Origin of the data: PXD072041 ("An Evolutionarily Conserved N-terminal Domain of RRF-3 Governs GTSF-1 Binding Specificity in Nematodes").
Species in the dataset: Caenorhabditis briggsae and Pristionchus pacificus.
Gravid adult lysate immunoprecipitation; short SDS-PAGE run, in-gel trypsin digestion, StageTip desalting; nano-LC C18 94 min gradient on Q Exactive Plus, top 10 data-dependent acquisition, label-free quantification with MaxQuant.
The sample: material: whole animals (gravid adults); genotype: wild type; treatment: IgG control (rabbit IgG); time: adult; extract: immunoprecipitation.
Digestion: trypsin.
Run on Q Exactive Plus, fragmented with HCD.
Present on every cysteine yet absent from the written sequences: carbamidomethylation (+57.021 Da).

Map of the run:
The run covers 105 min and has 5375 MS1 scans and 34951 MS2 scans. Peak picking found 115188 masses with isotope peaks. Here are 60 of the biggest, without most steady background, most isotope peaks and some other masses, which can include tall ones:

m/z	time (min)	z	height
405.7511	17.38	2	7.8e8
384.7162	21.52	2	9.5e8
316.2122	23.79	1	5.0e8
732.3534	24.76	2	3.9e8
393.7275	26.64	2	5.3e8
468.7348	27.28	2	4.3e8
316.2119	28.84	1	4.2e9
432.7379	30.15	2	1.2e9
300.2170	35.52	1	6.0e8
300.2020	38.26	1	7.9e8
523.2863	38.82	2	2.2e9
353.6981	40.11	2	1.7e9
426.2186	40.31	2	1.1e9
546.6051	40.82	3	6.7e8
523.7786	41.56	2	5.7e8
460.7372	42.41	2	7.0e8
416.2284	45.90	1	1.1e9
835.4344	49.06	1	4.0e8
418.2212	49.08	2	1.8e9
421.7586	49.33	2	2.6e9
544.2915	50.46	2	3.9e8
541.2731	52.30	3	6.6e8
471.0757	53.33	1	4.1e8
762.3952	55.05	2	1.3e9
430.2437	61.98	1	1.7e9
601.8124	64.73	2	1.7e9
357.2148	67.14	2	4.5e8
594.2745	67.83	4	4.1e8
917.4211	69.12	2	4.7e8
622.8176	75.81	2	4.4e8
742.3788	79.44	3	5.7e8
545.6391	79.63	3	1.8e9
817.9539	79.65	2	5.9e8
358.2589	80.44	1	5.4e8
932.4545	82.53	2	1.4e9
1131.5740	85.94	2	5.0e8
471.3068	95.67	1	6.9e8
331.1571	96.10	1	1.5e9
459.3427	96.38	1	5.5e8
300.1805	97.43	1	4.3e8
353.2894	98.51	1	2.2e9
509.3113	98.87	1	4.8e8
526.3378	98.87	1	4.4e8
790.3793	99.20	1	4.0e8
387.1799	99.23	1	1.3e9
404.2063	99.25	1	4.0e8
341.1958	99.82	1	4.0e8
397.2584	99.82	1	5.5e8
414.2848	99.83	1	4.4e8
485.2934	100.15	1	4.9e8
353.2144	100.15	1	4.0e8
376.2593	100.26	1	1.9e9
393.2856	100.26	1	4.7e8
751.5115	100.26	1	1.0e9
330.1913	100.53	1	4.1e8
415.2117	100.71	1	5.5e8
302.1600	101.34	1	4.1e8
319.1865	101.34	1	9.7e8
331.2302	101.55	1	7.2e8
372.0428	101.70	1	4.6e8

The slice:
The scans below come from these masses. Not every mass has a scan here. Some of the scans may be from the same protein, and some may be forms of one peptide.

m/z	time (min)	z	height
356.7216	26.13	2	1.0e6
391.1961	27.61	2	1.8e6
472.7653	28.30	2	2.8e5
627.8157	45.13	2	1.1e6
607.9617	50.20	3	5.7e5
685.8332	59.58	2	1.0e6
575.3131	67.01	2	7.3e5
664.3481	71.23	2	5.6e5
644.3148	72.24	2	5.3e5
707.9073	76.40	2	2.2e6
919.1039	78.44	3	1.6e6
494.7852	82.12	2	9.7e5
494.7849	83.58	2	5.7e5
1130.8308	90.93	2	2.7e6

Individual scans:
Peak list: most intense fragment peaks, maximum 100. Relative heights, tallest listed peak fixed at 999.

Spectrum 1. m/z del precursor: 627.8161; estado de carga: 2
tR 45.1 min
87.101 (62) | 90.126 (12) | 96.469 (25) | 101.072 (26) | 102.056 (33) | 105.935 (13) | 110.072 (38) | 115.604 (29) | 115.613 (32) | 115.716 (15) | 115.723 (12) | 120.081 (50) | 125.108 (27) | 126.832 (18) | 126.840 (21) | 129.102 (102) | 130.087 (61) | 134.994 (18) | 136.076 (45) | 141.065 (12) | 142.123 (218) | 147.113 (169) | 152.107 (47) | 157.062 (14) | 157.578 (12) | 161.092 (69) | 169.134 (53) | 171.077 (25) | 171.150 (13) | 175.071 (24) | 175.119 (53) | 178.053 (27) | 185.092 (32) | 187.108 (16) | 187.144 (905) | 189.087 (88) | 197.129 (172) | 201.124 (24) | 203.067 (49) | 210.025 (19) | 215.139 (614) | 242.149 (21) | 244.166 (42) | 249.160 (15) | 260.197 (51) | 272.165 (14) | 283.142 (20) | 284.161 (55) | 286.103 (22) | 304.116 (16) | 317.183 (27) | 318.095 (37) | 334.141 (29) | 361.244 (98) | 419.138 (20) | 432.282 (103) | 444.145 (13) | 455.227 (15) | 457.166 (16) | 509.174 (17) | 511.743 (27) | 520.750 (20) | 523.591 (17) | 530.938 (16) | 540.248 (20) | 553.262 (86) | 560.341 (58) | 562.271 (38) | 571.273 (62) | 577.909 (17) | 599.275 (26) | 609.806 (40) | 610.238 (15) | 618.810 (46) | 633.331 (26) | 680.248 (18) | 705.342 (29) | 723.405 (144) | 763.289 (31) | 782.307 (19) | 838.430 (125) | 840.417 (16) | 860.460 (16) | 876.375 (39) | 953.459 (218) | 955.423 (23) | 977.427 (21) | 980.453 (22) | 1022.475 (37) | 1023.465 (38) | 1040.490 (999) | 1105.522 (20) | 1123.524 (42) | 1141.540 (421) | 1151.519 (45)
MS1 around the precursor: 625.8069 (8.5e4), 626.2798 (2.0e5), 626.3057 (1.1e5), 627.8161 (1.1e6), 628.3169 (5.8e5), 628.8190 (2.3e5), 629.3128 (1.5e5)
Peak annotations:
* 147.113 = y1+ +K
* 260.197 = y2+ +I
* 361.244 = y3+ +T
* 432.282 = y4+ +A
* 560.341 = y5+ +Q
* 723.405 = y6+ +Y
* 838.430 = y7+ +D
* 953.459 = y8+ +D
* 1040.490 = y9+ +S
* 520.750 = y9++
* 1141.540 = y10+ +T
* 571.273 = y10++
* 215.139 = b2+ +IT
* 129.102 = y1-H2O+
* 130.087 = y1-NH3+
* 1022.475 = y9-H2O+
* 1023.465 = y9-NH3+
* 511.743 = y9-H2O++
* 1123.524 = y10-H2O+
* 562.271 = y10-H2O++
* 197.129 = b2-H2O+
* 284.161 = b3-H2O+
* 876.375 = b8-H2O+
* 977.427 = b9-H2O+
* 187.144 = a2+
* 618.810 = p-H2O++
* 161.092 = int TS-CO
* 171.077 = int TS-H2O
* 175.071 = int SD-CO
* 189.087 = int TS
* 203.067 = int SD
* 286.103 = int TSD-H2O
* 304.116 = int TSD
* 318.095 = int SDD
* 419.138 = int TSDD
* 101.072 = imm(Q)
* 136.076 = imm(Y)
Candidate: ITSDDYQATIK
Confidence in the match: very strong, 99%

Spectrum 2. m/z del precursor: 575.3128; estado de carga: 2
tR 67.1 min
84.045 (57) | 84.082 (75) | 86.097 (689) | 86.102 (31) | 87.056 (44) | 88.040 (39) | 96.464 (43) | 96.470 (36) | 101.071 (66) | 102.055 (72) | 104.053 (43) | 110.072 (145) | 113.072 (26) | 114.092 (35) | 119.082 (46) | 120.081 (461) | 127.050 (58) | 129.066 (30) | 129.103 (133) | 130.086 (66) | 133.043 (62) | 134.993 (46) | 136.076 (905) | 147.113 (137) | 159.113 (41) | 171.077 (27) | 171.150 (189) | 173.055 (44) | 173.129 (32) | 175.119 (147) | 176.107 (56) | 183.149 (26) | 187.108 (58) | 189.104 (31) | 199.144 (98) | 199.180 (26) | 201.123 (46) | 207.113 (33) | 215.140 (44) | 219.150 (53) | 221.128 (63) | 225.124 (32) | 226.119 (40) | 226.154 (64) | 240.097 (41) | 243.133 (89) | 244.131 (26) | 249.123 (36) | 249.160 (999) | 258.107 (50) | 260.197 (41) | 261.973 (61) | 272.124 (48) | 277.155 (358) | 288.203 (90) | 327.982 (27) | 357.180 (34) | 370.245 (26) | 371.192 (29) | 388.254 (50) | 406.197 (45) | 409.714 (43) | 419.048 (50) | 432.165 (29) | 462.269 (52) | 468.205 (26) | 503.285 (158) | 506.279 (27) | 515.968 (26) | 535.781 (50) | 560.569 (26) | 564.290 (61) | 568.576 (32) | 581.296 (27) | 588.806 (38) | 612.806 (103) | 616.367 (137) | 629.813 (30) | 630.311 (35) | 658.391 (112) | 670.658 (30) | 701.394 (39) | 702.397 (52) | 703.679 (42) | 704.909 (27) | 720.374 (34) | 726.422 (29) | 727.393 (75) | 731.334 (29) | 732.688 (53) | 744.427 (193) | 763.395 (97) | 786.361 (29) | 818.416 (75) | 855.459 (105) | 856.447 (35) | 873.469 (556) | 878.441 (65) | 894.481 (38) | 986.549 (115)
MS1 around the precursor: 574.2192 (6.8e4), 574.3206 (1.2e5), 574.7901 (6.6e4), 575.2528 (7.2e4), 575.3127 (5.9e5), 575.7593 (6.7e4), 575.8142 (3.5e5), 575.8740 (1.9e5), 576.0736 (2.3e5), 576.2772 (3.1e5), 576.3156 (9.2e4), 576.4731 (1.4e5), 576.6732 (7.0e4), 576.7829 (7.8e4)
Peak annotations:
* 147.113 = y1+ +K
* 260.197 = y2+ +L
* 388.254 = y3+ +Q
* 503.285 = y4+ +D
* 616.367 = y5+ +I
* 744.427 = y6+ +Q
* 873.469 = y7+ +E
* 986.549 = y8+ +L
* 277.155 = b2+ +YL
* 406.197 = b3+ +E
* 129.103 = y1-H2O+
* 130.086 = y1-NH3+
* 370.245 = y3-H2O+
* 726.422 = y6-H2O+
* 727.393 = y6-NH3+
* 855.459 = y7-H2O+
* 856.447 = y7-NH3+
* 630.311 = b5-NH3+
* 249.160 = a2+
* 215.140 = int LE-CO
* 225.124 = int LE-H2O
* 240.097 = int EQ-H2O
* 243.133 = int LE
* 258.107 = int EQ
* 357.180 = int QID
* 371.192 = int LEQ
* 84.045 = imm(E-H2O)
* 84.082 = imm(K-NH3)
* 86.097 = imm(L/I)
* 88.040 = imm(D)
* 101.071 = imm(Q)
* 102.055 = imm(E)
* 136.076 = imm(Y)
Candidate: YLEQIDQLK
Confidence in the match: very strong, 99%

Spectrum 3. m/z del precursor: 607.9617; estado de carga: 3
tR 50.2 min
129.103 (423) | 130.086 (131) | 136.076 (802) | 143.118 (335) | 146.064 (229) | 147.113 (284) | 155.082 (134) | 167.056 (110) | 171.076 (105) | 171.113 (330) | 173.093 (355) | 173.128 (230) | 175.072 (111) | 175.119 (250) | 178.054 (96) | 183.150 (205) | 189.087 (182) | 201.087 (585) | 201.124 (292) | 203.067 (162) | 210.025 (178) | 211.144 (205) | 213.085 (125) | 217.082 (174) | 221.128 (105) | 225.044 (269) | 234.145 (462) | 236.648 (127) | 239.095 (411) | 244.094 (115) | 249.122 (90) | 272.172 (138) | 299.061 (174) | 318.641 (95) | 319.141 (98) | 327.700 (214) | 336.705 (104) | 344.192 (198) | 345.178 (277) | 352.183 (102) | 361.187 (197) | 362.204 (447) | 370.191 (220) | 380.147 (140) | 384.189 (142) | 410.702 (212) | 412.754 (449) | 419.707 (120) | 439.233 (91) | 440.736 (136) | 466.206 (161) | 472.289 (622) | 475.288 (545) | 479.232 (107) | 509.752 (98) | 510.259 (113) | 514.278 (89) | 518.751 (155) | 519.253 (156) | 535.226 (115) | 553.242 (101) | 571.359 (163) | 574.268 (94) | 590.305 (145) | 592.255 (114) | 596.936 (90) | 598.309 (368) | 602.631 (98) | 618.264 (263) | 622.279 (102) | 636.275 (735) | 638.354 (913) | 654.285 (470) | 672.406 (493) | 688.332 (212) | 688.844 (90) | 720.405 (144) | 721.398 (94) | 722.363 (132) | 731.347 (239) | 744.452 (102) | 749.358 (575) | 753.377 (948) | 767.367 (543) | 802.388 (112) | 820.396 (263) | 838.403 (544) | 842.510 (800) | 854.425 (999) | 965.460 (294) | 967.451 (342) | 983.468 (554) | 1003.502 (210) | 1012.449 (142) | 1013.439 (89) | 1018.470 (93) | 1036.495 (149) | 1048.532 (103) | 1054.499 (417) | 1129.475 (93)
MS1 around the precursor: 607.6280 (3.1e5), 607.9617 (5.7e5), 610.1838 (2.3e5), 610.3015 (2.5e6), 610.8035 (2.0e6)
Peak annotations:
* 147.113 = y1+ +K
* 234.145 = y2+ +S
* 362.204 = y3+ +Q
* 475.288 = y4+ +L
* 638.354 = y5+ +Y
* 753.377 = y6+ +D
* 854.425 = y7+ +T
* 983.468 = y8+ +E
* 1054.499 = y9+ +A
* 201.087 = b2+ +EA
* 466.206 = b4+ +QH
* 553.242 = b5+ +S
* 654.285 = b6+ +T
* 767.367 = b7+ +I
* 384.189 = b7++
* 838.403 = b8+ +A
* 419.707 = b8++
* 967.451 = b9+ +E
* 129.103 = y1-H2O+
* 130.086 = y1-NH3+
* 344.192 = y3-H2O+
* 345.178 = y3-NH3+
* 965.460 = y8-H2O+
* 1036.495 = y9-H2O+
* 518.751 = y9-H2O++
* 802.388 = y14-NH3++
* 535.226 = b5-H2O+
* 636.275 = b6-H2O+
* 318.641 = b6-H2O++
* 749.358 = b7-H2O+
* 820.396 = b8-H2O+
* 410.702 = b8-H2O++
* 173.093 = a2+
* 171.076 = int ST-H2O
* 189.087 = int ST
* 217.082 = int TD
* 380.147 = int TDY
* 439.233 = int HSTI
* 136.076 = imm(Y)
* 319.141 = b6-H2O++ isotope
* 519.253 = y9-H2O++ isotope
Candidate: EAQHSTIAETDYLQSK selected as M+1
Confidence in the match: very strong, 99%

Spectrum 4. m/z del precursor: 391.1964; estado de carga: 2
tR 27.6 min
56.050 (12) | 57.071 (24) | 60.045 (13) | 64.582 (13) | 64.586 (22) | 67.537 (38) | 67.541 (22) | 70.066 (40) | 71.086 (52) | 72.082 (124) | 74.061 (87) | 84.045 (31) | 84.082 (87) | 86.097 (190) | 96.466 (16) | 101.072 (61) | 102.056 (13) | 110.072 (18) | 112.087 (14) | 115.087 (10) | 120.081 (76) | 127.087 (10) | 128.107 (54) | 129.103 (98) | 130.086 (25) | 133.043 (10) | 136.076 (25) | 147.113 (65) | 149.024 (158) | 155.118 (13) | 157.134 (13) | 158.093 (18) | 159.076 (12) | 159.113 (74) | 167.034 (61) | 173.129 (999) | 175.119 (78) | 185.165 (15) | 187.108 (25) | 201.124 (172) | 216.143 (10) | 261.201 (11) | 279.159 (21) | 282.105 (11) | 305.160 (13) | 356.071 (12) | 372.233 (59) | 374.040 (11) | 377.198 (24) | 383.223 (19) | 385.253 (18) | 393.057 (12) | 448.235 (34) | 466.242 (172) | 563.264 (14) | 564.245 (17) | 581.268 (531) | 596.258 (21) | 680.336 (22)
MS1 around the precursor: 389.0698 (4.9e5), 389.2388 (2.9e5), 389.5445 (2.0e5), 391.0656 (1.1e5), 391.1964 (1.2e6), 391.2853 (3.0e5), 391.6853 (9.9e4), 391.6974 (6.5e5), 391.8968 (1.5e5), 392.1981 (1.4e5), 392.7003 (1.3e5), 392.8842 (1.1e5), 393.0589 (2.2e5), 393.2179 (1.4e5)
Peak annotations:
* 175.119 = y1+ +R
* 466.242 = y4+ +GSF
* 581.268 = y5+ +D
* 680.336 = y6+ +V
* 201.124 = b2+ +TV
* 158.093 = y1-NH3+
* 305.160 = y2-NH3+
* 448.235 = y4-H2O+
* 564.245 = y5-NH3+
* 74.061 = a1+
* 173.129 = a2+
* 60.045 = imm(S)
* 72.082 = imm(V)
* 112.087 = imm(R-NH3)
* 120.081 = imm(F)
Candidate: TVDGSFR
Confidence in the match: strong, 95%

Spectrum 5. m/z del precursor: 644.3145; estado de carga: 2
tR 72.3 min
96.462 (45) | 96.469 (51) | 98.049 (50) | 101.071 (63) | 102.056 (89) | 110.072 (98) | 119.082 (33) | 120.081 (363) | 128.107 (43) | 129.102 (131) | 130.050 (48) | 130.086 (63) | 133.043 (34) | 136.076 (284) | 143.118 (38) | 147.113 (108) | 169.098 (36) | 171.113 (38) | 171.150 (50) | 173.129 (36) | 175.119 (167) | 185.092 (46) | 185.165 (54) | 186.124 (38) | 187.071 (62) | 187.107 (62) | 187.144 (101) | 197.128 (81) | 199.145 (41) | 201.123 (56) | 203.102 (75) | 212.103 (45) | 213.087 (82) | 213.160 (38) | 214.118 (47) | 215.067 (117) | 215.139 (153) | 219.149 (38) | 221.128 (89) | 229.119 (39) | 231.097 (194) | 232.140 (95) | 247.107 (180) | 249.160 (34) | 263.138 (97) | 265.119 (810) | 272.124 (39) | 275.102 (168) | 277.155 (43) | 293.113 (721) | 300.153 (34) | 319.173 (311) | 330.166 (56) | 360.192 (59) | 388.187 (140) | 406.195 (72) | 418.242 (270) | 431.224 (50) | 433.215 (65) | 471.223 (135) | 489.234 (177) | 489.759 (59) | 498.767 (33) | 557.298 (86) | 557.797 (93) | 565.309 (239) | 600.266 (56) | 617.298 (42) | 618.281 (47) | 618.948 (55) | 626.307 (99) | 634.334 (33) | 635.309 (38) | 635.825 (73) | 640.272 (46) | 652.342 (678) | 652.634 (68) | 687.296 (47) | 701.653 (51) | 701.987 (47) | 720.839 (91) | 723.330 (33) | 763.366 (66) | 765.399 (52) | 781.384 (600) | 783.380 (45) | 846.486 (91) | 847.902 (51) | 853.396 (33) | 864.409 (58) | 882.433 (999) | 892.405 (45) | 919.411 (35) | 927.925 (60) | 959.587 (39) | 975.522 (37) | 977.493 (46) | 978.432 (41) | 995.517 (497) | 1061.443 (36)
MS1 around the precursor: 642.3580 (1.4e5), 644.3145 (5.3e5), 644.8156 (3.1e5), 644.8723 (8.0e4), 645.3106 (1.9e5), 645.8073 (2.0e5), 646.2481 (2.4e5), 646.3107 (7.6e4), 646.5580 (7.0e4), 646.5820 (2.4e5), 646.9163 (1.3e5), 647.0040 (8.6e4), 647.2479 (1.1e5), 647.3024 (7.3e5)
Peak annotations:
* 175.119 = y1+ +R
* 232.140 = y2+ +G
* 319.173 = y3+ +S
* 418.242 = y4+ +V
* 565.309 = y5+ +F
* 652.342 = y6+ +S
* 781.384 = y7+ +E
* 882.433 = y8+ +T
* 995.517 = y9+ +L
* 293.113 = b2+ +EY
* 406.195 = b3+ +L
* 634.334 = y6-H2O+
* 763.366 = y7-H2O+
* 275.102 = b2-H2O+
* 388.187 = b3-H2O+
* 489.234 = b4-H2O+
* 618.281 = b5-H2O+
* 102.056 = a1+
* 265.119 = a2+
* 635.309 = p-H2O++
* 169.098 = int VS-H2O
* 187.107 = int VS
* 187.144 = int LT-CO
* 197.128 = int LT-H2O
* 203.102 = int TE-CO
* 213.087 = int TE-H2O
* 215.139 = int LT
* 231.097 = int TE
* 249.160 = int YL-CO
* 277.155 = int YL
* 120.081 = imm(F)
* 136.076 = imm(Y)
Candidate: EYLTESFVSGR
Confidence in the match: very strong, 99%

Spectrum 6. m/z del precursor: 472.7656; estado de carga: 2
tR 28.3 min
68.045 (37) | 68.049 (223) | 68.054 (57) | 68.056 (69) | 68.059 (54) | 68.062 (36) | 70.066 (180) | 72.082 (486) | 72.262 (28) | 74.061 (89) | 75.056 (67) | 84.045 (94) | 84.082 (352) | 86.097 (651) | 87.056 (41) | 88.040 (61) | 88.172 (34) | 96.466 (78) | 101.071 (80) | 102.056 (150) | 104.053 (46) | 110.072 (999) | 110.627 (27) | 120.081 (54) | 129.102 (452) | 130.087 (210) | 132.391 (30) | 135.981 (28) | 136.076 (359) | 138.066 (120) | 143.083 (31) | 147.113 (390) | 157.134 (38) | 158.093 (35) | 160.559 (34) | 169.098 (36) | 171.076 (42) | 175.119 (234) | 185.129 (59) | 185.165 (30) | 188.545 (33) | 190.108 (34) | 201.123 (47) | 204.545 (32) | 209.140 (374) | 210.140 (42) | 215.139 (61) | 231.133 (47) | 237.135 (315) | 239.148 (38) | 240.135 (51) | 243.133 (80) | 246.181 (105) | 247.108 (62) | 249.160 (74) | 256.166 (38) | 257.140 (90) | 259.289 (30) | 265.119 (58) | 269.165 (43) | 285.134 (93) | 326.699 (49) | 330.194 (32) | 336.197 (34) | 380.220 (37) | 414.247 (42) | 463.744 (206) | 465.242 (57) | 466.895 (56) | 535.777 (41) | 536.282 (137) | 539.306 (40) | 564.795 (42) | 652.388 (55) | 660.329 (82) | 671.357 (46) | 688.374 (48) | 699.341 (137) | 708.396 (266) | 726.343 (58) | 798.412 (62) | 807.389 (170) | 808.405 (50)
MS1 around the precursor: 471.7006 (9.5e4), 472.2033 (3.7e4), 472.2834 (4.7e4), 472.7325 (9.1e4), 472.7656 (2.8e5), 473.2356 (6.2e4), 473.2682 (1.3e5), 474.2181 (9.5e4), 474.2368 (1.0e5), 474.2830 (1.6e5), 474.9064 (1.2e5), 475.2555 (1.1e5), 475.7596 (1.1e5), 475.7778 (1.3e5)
Peak annotations:
* 147.113 = y1+ +K
* 246.181 = y2+ +V
* 708.396 = y6+
* 237.135 = b2+ +HV
* 336.197 = b3+ +V
* 465.242 = b4+ +E
* 536.282 = b5+ +A
* 699.341 = b6+ +Y
* 798.412 = b7+ +V
* 129.102 = y1-H2O+
* 130.087 = y1-NH3+
* 209.140 = a2+
* 72.082 = imm(V)
* 84.045 = imm(E-H2O)
* 84.082 = imm(K-NH3)
* 102.056 = imm(E)
* 110.072 = imm(H)
* 136.076 = imm(Y)
Candidate: HVVEAYVK
Confidence in the match: very strong, 99%

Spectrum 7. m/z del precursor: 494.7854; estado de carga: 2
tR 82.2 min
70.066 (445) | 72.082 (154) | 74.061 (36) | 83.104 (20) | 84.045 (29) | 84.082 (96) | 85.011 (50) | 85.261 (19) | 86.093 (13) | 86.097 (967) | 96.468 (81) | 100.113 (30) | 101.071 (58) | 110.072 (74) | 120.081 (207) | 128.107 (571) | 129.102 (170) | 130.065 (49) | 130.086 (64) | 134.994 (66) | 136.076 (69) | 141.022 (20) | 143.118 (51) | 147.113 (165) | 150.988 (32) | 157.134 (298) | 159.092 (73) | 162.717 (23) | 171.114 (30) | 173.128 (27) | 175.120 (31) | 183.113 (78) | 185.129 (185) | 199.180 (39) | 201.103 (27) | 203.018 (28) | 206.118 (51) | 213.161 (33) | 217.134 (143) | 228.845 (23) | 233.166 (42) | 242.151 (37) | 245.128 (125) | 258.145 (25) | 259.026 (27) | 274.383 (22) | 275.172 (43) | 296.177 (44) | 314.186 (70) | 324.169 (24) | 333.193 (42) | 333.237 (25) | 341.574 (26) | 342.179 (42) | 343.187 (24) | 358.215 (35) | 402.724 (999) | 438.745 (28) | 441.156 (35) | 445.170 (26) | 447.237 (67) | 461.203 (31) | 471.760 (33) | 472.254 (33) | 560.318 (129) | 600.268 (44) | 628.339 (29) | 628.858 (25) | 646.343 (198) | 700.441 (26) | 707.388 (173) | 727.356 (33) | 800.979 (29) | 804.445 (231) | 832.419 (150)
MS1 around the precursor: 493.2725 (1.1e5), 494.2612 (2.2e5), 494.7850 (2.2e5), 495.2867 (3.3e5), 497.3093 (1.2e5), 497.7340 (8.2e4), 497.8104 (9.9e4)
Peak annotations:
* 147.113 = y1+ +K
* 333.193 = y2+ +W
* 447.237 = y3+ +N
* 560.318 = y4+ +L
* 707.388 = y5+ +F
* 804.445 = y6+ +P
* 402.724 = y6++
* 185.129 = b2+ +LA
* 129.102 = y1-H2O+
* 130.086 = y1-NH3+
* 157.134 = a2+
* 217.134 = int PF-CO
* 245.128 = int PF
* 358.215 = int PFL
* 472.254 = int PFLN
* 70.066 = imm(P)
* 84.082 = imm(K-NH3)
* 86.097 = imm(L/I)
* 120.081 = imm(F)
* 159.092 = imm(W)
Candidate: LAPFLNWK
Confidence in the match: weak, 50%
Other contenders: LAPFINWK - weak, 50%
The sequence fits with Ile and with Leu.

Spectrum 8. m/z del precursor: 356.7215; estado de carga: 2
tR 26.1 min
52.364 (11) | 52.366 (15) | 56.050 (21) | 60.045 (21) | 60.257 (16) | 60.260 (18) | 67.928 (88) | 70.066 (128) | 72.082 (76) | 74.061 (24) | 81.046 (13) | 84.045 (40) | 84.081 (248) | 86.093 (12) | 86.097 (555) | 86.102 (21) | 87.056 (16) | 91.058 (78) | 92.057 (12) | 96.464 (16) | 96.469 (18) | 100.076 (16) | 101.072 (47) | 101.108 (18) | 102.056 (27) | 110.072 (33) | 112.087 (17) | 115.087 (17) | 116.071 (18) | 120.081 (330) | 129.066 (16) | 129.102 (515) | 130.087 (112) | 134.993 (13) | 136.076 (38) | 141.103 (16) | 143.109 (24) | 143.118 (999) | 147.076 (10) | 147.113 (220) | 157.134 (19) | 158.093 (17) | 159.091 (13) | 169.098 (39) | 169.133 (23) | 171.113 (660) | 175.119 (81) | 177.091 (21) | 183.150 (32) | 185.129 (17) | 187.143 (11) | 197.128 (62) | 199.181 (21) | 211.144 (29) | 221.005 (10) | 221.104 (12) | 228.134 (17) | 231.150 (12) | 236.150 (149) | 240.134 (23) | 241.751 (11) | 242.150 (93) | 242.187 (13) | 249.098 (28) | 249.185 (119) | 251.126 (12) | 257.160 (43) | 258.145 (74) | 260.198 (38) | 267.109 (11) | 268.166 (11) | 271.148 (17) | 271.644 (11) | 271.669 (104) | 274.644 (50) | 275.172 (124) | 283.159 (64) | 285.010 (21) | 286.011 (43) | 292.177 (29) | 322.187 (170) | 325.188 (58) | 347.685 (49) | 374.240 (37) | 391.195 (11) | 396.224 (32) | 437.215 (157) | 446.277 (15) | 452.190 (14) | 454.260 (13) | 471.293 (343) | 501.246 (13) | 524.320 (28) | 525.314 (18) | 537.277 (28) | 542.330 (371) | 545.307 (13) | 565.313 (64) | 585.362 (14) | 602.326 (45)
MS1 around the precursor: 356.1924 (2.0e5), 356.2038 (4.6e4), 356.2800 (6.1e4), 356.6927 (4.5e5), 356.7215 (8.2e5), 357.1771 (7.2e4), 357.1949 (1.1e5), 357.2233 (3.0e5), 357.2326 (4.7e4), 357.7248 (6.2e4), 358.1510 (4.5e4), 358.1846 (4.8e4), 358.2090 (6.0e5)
Peak annotations:
* 147.113 = y1+ +K
* 275.172 = y2+ +Q
* 374.240 = y3+ +V
* 471.293 = y4+ +P
* 236.150 = y4++
* 542.330 = y5+ +A
* 271.669 = y5++
* 171.113 = b2+ +GL
* 242.150 = b3+ +A
* 129.102 = y1-H2O+
* 130.087 = y1-NH3+
* 257.160 = y2-H2O+
* 258.145 = y2-NH3+
* 143.118 = a2+
* 141.103 = int AP-CO
* 157.134 = int LA-CO
* 169.098 = int AP
* 169.133 = int PV-CO
* 185.129 = int LA
* 197.128 = int PV
* 228.134 = int VQ
* 268.166 = int APV
* 325.188 = int PVQ
* 396.224 = int APVQ
* 70.066 = imm(P)
* 72.082 = imm(V)
* 84.045 = imm(Q-NH3)
* 84.081 = imm(K-NH3)
* 86.097 = imm(L/I)
* 101.072 = imm(Q)
* 101.108 = imm(K)
Candidate: GLAPVQK
Confidence in the match: moderate, 70%

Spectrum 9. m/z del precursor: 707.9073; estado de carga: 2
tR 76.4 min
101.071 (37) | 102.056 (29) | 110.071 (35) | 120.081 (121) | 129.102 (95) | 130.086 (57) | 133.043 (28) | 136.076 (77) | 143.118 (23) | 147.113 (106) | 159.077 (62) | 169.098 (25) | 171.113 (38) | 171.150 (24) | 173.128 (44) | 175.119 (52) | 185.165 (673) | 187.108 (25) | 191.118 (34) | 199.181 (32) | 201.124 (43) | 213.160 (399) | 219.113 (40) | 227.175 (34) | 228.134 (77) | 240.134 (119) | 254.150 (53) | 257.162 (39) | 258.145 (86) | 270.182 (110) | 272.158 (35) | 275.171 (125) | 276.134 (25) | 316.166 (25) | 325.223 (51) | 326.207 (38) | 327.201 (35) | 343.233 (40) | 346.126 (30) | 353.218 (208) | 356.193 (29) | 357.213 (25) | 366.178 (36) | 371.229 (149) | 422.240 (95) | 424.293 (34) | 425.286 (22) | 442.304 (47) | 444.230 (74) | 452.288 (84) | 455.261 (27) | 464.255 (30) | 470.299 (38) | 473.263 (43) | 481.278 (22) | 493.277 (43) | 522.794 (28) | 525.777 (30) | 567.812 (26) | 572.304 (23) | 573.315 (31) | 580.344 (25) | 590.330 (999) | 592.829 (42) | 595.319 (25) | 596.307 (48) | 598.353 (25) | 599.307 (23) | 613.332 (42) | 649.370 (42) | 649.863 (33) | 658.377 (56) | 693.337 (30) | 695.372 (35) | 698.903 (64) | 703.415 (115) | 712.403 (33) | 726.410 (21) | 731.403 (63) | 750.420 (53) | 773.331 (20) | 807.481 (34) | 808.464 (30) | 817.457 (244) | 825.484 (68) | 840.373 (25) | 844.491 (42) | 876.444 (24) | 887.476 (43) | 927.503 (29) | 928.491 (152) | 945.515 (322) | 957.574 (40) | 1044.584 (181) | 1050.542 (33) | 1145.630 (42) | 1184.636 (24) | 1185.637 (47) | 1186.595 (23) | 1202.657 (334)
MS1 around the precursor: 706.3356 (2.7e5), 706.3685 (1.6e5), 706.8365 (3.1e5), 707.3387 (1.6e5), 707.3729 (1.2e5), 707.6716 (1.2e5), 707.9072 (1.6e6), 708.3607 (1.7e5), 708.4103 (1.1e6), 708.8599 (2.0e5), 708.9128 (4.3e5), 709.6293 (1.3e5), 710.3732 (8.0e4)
Peak annotations:
* 147.113 = y1+ +K
* 275.171 = y2+ +Q
* 422.240 = y3+ +F
* 493.277 = y4+ +A
* 590.330 = y5+ +P
* 703.415 = y6+ +I
* 817.457 = y7+ +N
* 945.515 = y8+ +Q
* 473.263 = y8++
* 1044.584 = y9+ +V
* 522.794 = y9++
* 1145.630 = y10+ +T
* 573.315 = y10++
* 1202.657 = y11+ +G
* 658.377 = y12++ +L
* 213.160 = b2+ +VL
* 270.182 = b3+ +G
* 371.229 = b4+ +T
* 470.299 = b5+ +V
* 598.353 = b6+ +Q
* 712.403 = b7+ +N
* 825.484 = b8+ +I
* 129.102 = y1-H2O+
* 130.086 = y1-NH3+
* 257.162 = y2-H2O+
* 258.145 = y2-NH3+
* 928.491 = y8-NH3+
* 1184.636 = y11-H2O+
* 1185.637 = y11-NH3+
* 592.829 = y11-H2O++
* 649.370 = y12-H2O++
* 649.863 = y12-NH3++
* 353.218 = b4-H2O+
* 452.288 = b5-H2O+
* 580.344 = b6-H2O+
* 695.372 = b7-NH3+
* 807.481 = b8-H2O+
* 808.464 = b8-NH3+
* 185.165 = a2+
* 343.233 = a4+
* 442.304 = a5+
* 698.903 = p-H2O++
* 143.118 = int LG-CO
* 159.077 = int GT
* 169.098 = int PA
* 171.113 = int LG
* 173.128 = int TV-CO
* 201.124 = int TV
* 228.134 = int VQ
* 254.150 = int LGT-H2O
* 272.158 = int LGT
* 276.134 = int FQ
* 316.166 = int PAF
* 356.193 = int QNI
* 455.261 = int VQNI
* 101.071 = imm(Q)
* 120.081 = imm(F)
Candidate: VLGTVQNIPAFQK
Confidence in the match: very strong, 99%
Probably co-isolated: AFFYHALVYER (2+, m/z 708.36): y1+ 175.119, b2+ 219.113, b3+ 366.178, y6+ 750.420, y7+ 887.476, y8+ 1050.542

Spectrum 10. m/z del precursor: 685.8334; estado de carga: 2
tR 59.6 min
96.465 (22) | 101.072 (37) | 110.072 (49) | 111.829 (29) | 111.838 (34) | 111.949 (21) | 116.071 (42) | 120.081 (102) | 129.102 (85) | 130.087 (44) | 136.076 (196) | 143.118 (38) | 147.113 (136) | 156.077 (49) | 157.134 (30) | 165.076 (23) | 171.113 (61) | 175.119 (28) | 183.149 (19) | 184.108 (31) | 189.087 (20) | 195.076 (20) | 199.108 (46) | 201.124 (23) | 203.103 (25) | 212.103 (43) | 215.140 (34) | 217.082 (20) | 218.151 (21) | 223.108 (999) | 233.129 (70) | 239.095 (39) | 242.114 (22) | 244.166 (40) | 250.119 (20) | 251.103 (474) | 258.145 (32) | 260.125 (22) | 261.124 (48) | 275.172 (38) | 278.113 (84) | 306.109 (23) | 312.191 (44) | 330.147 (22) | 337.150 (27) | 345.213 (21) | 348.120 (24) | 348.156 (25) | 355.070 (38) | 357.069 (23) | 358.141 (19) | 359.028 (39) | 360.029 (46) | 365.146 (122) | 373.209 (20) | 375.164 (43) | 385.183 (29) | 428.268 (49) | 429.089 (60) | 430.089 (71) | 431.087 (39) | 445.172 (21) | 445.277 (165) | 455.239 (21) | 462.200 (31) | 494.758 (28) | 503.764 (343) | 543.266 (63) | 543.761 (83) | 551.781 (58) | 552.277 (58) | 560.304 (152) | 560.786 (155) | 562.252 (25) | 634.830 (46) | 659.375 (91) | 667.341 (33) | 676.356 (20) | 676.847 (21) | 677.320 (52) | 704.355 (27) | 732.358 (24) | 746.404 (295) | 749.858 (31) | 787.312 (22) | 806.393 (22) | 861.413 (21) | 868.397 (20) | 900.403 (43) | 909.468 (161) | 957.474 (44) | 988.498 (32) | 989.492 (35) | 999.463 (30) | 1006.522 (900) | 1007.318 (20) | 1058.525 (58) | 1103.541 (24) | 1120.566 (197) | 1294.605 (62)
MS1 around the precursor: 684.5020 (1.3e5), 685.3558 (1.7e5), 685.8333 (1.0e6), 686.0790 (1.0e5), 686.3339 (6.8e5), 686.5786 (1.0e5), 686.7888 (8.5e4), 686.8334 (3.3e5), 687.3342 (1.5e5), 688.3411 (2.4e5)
Peak annotations:
* 147.113 = y1+ +K
* 275.172 = y2+ +Q
* 445.277 = y4+ +GL
* 560.304 = y5+ +D
* 659.375 = y6+ +V
* 746.404 = y7+ +S
* 909.468 = y8+ +Y
* 455.239 = y8++
* 1006.522 = y9+ +P
* 503.764 = y9++
* 1120.566 = y10+ +N
* 560.786 = y10++
* 251.103 = b2+ +SY
* 365.146 = b3+ +N
* 462.200 = b4+ +P
* 129.102 = y1-H2O+
* 130.087 = y1-NH3+
* 258.145 = y2-NH3+
* 989.492 = y9-NH3+
* 494.758 = y9-H2O++
* 1103.541 = y10-NH3+
* 551.781 = y10-H2O++
* 552.277 = y10-NH3++
* 348.120 = b3-NH3+
* 445.172 = b4-NH3+
* 223.108 = a2+
* 337.150 = a3+
* 677.320 = p-NH3++
* 143.118 = int GL-CO
* 171.113 = int GL
* 184.108 = int NP-CO
* 212.103 = int NP
* 233.129 = int PY-CO
* 250.119 = int YN-CO
* 261.124 = int PY
* 278.113 = int YN
* 330.147 = int PYS-H2O
* 348.156 = int PYS
* 375.164 = int YNP
* 562.252 = int PYSVD
* 101.072 = imm(Q)
* 136.076 = imm(Y)
Candidate: SYNPYSVDGLQK
Confidence in the match: very strong, 99%

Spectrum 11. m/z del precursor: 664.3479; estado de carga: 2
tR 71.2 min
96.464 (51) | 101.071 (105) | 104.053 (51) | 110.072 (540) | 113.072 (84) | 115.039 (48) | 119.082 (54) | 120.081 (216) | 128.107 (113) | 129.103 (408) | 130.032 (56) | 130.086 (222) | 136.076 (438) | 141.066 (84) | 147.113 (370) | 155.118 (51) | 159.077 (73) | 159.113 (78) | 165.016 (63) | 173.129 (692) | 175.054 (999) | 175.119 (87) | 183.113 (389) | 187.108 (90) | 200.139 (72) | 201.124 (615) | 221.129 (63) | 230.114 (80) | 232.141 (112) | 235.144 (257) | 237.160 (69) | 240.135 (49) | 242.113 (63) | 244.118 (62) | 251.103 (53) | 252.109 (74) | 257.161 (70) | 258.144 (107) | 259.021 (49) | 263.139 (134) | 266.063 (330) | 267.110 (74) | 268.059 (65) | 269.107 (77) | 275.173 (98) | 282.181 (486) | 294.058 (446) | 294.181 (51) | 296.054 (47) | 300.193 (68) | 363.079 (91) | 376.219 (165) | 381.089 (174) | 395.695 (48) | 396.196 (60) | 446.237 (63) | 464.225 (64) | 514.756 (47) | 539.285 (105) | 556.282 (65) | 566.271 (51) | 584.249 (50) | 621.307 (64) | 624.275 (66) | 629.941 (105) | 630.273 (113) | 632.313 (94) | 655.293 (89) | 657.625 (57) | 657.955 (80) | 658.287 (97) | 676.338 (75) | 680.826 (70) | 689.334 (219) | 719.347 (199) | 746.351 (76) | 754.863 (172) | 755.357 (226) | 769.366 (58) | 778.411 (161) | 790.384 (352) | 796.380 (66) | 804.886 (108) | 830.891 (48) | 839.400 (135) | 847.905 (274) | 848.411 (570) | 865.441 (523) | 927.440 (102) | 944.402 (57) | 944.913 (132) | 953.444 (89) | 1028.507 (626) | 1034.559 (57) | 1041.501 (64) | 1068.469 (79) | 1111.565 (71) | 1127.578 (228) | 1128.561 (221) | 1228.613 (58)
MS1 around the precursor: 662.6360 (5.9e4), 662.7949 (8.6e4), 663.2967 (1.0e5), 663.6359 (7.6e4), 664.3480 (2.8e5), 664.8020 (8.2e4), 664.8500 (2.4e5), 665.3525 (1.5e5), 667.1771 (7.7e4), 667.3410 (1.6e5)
Peak annotations:
* 147.113 = y1+ +K
* 294.181 = y2+ +F
* 778.411 = y6+
* 865.441 = y7+ +S
* 1028.507 = y8+ +Y
* 514.756 = y8++
* 1127.578 = y9+ +V
* 1228.613 = y10+ +T
* 201.124 = b2+ +VT
* 300.193 = b3+ +V
* 129.103 = y1-H2O+
* 130.086 = y1-NH3+
* 848.411 = y7-NH3+
* 183.113 = b2-H2O+
* 282.181 = b3-H2O+
* 173.129 = a2+
* 101.071 = imm(Q)
* 120.081 = imm(F)
* 136.076 = imm(Y)
Candidate: VTVYSINEQFK
Confidence in the match: strong, 95%

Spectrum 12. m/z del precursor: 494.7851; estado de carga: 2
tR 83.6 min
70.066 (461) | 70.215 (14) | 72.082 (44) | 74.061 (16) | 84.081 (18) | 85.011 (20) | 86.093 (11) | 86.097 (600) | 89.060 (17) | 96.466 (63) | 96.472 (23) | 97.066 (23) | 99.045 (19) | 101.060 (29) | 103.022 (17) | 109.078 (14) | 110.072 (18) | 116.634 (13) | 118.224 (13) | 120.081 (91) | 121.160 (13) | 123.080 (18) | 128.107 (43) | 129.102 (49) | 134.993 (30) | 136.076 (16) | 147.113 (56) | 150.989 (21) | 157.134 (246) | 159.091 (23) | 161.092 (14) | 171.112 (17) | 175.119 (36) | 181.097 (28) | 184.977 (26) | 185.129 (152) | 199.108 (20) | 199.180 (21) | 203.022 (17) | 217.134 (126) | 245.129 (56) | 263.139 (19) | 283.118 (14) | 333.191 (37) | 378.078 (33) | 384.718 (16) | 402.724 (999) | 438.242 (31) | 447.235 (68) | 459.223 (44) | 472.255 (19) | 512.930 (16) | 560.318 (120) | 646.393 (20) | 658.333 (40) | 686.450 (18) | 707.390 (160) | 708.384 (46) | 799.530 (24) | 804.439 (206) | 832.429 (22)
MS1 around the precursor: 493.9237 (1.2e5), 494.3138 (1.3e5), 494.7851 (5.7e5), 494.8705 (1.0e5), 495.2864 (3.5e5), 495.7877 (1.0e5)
Peak annotations:
* 147.113 = y1+ +K
* 333.191 = y2+ +W
* 447.235 = y3+ +N
* 560.318 = y4+ +L
* 707.390 = y5+ +F
* 804.439 = y6+ +P
* 402.724 = y6++
* 438.242 = y7++ +A
* 185.129 = b2+ +LA
* 129.102 = y1-H2O+
* 157.134 = a2+
* 217.134 = int PF-CO
* 245.129 = int PF
* 472.255 = int PFLN
* 658.333 = int PFLNW
* 70.066 = imm(P)
* 84.081 = imm(K-NH3)
* 86.097 = imm(L/I)
* 120.081 = imm(F)
* 159.091 = imm(W)
Candidate: LAPFLNWK
Confidence in the match: weak, 50%
Other contenders: LAPFINWK - weak, 50%
The sequence fits with Ile and with Leu.

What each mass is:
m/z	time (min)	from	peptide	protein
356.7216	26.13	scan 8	GLAPVQK (uncertain)	Peptidase (A0A8R1UW65), if the peptide is right
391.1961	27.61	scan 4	TVDGSFR	Peptidase (A0A8R1UW65)
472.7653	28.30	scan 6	HVVEAYVK	a variant or close relative of Peptidase (A0A8R1UW65)
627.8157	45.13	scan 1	ITSDDYQATIK	Peptidase (A0A8R1UW65)
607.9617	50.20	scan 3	EAQHSTIAETDYLQSK selected as M+1	Peptidase (A0A8R1UW65)
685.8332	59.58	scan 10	SYNPYSVDGLQK	Peptidase (A0A8R1UW65)
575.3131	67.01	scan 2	YLEQIDQLK	Peptidase (A0A8R1UW65)
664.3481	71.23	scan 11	VTVYSINEQFK	Peptidase (A0A8R1UW65)
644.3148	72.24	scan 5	EYLTESFVSGR	Peptidase (A0A8R1UW65)
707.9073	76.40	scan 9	VLGTVQNIPAFQK	Peptidase (A0A8R1UW65)
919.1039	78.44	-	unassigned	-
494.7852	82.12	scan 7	LAPFLNWK (I or L uncertain)	Peptidase (A0A8R1UW65)
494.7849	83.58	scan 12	LAPFLNWK (I or L uncertain)	Peptidase (A0A8R1UW65)
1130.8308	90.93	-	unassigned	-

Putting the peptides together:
- Scans 1, 2, 3, 4, 5, 6, 7, 9, 10, 11 and 12: 10 peptides of Peptidase (WBGene00278717, A0A8R1UW65, Pristionchus pacificus) or of its close relatives. Scan 8 may belong here too.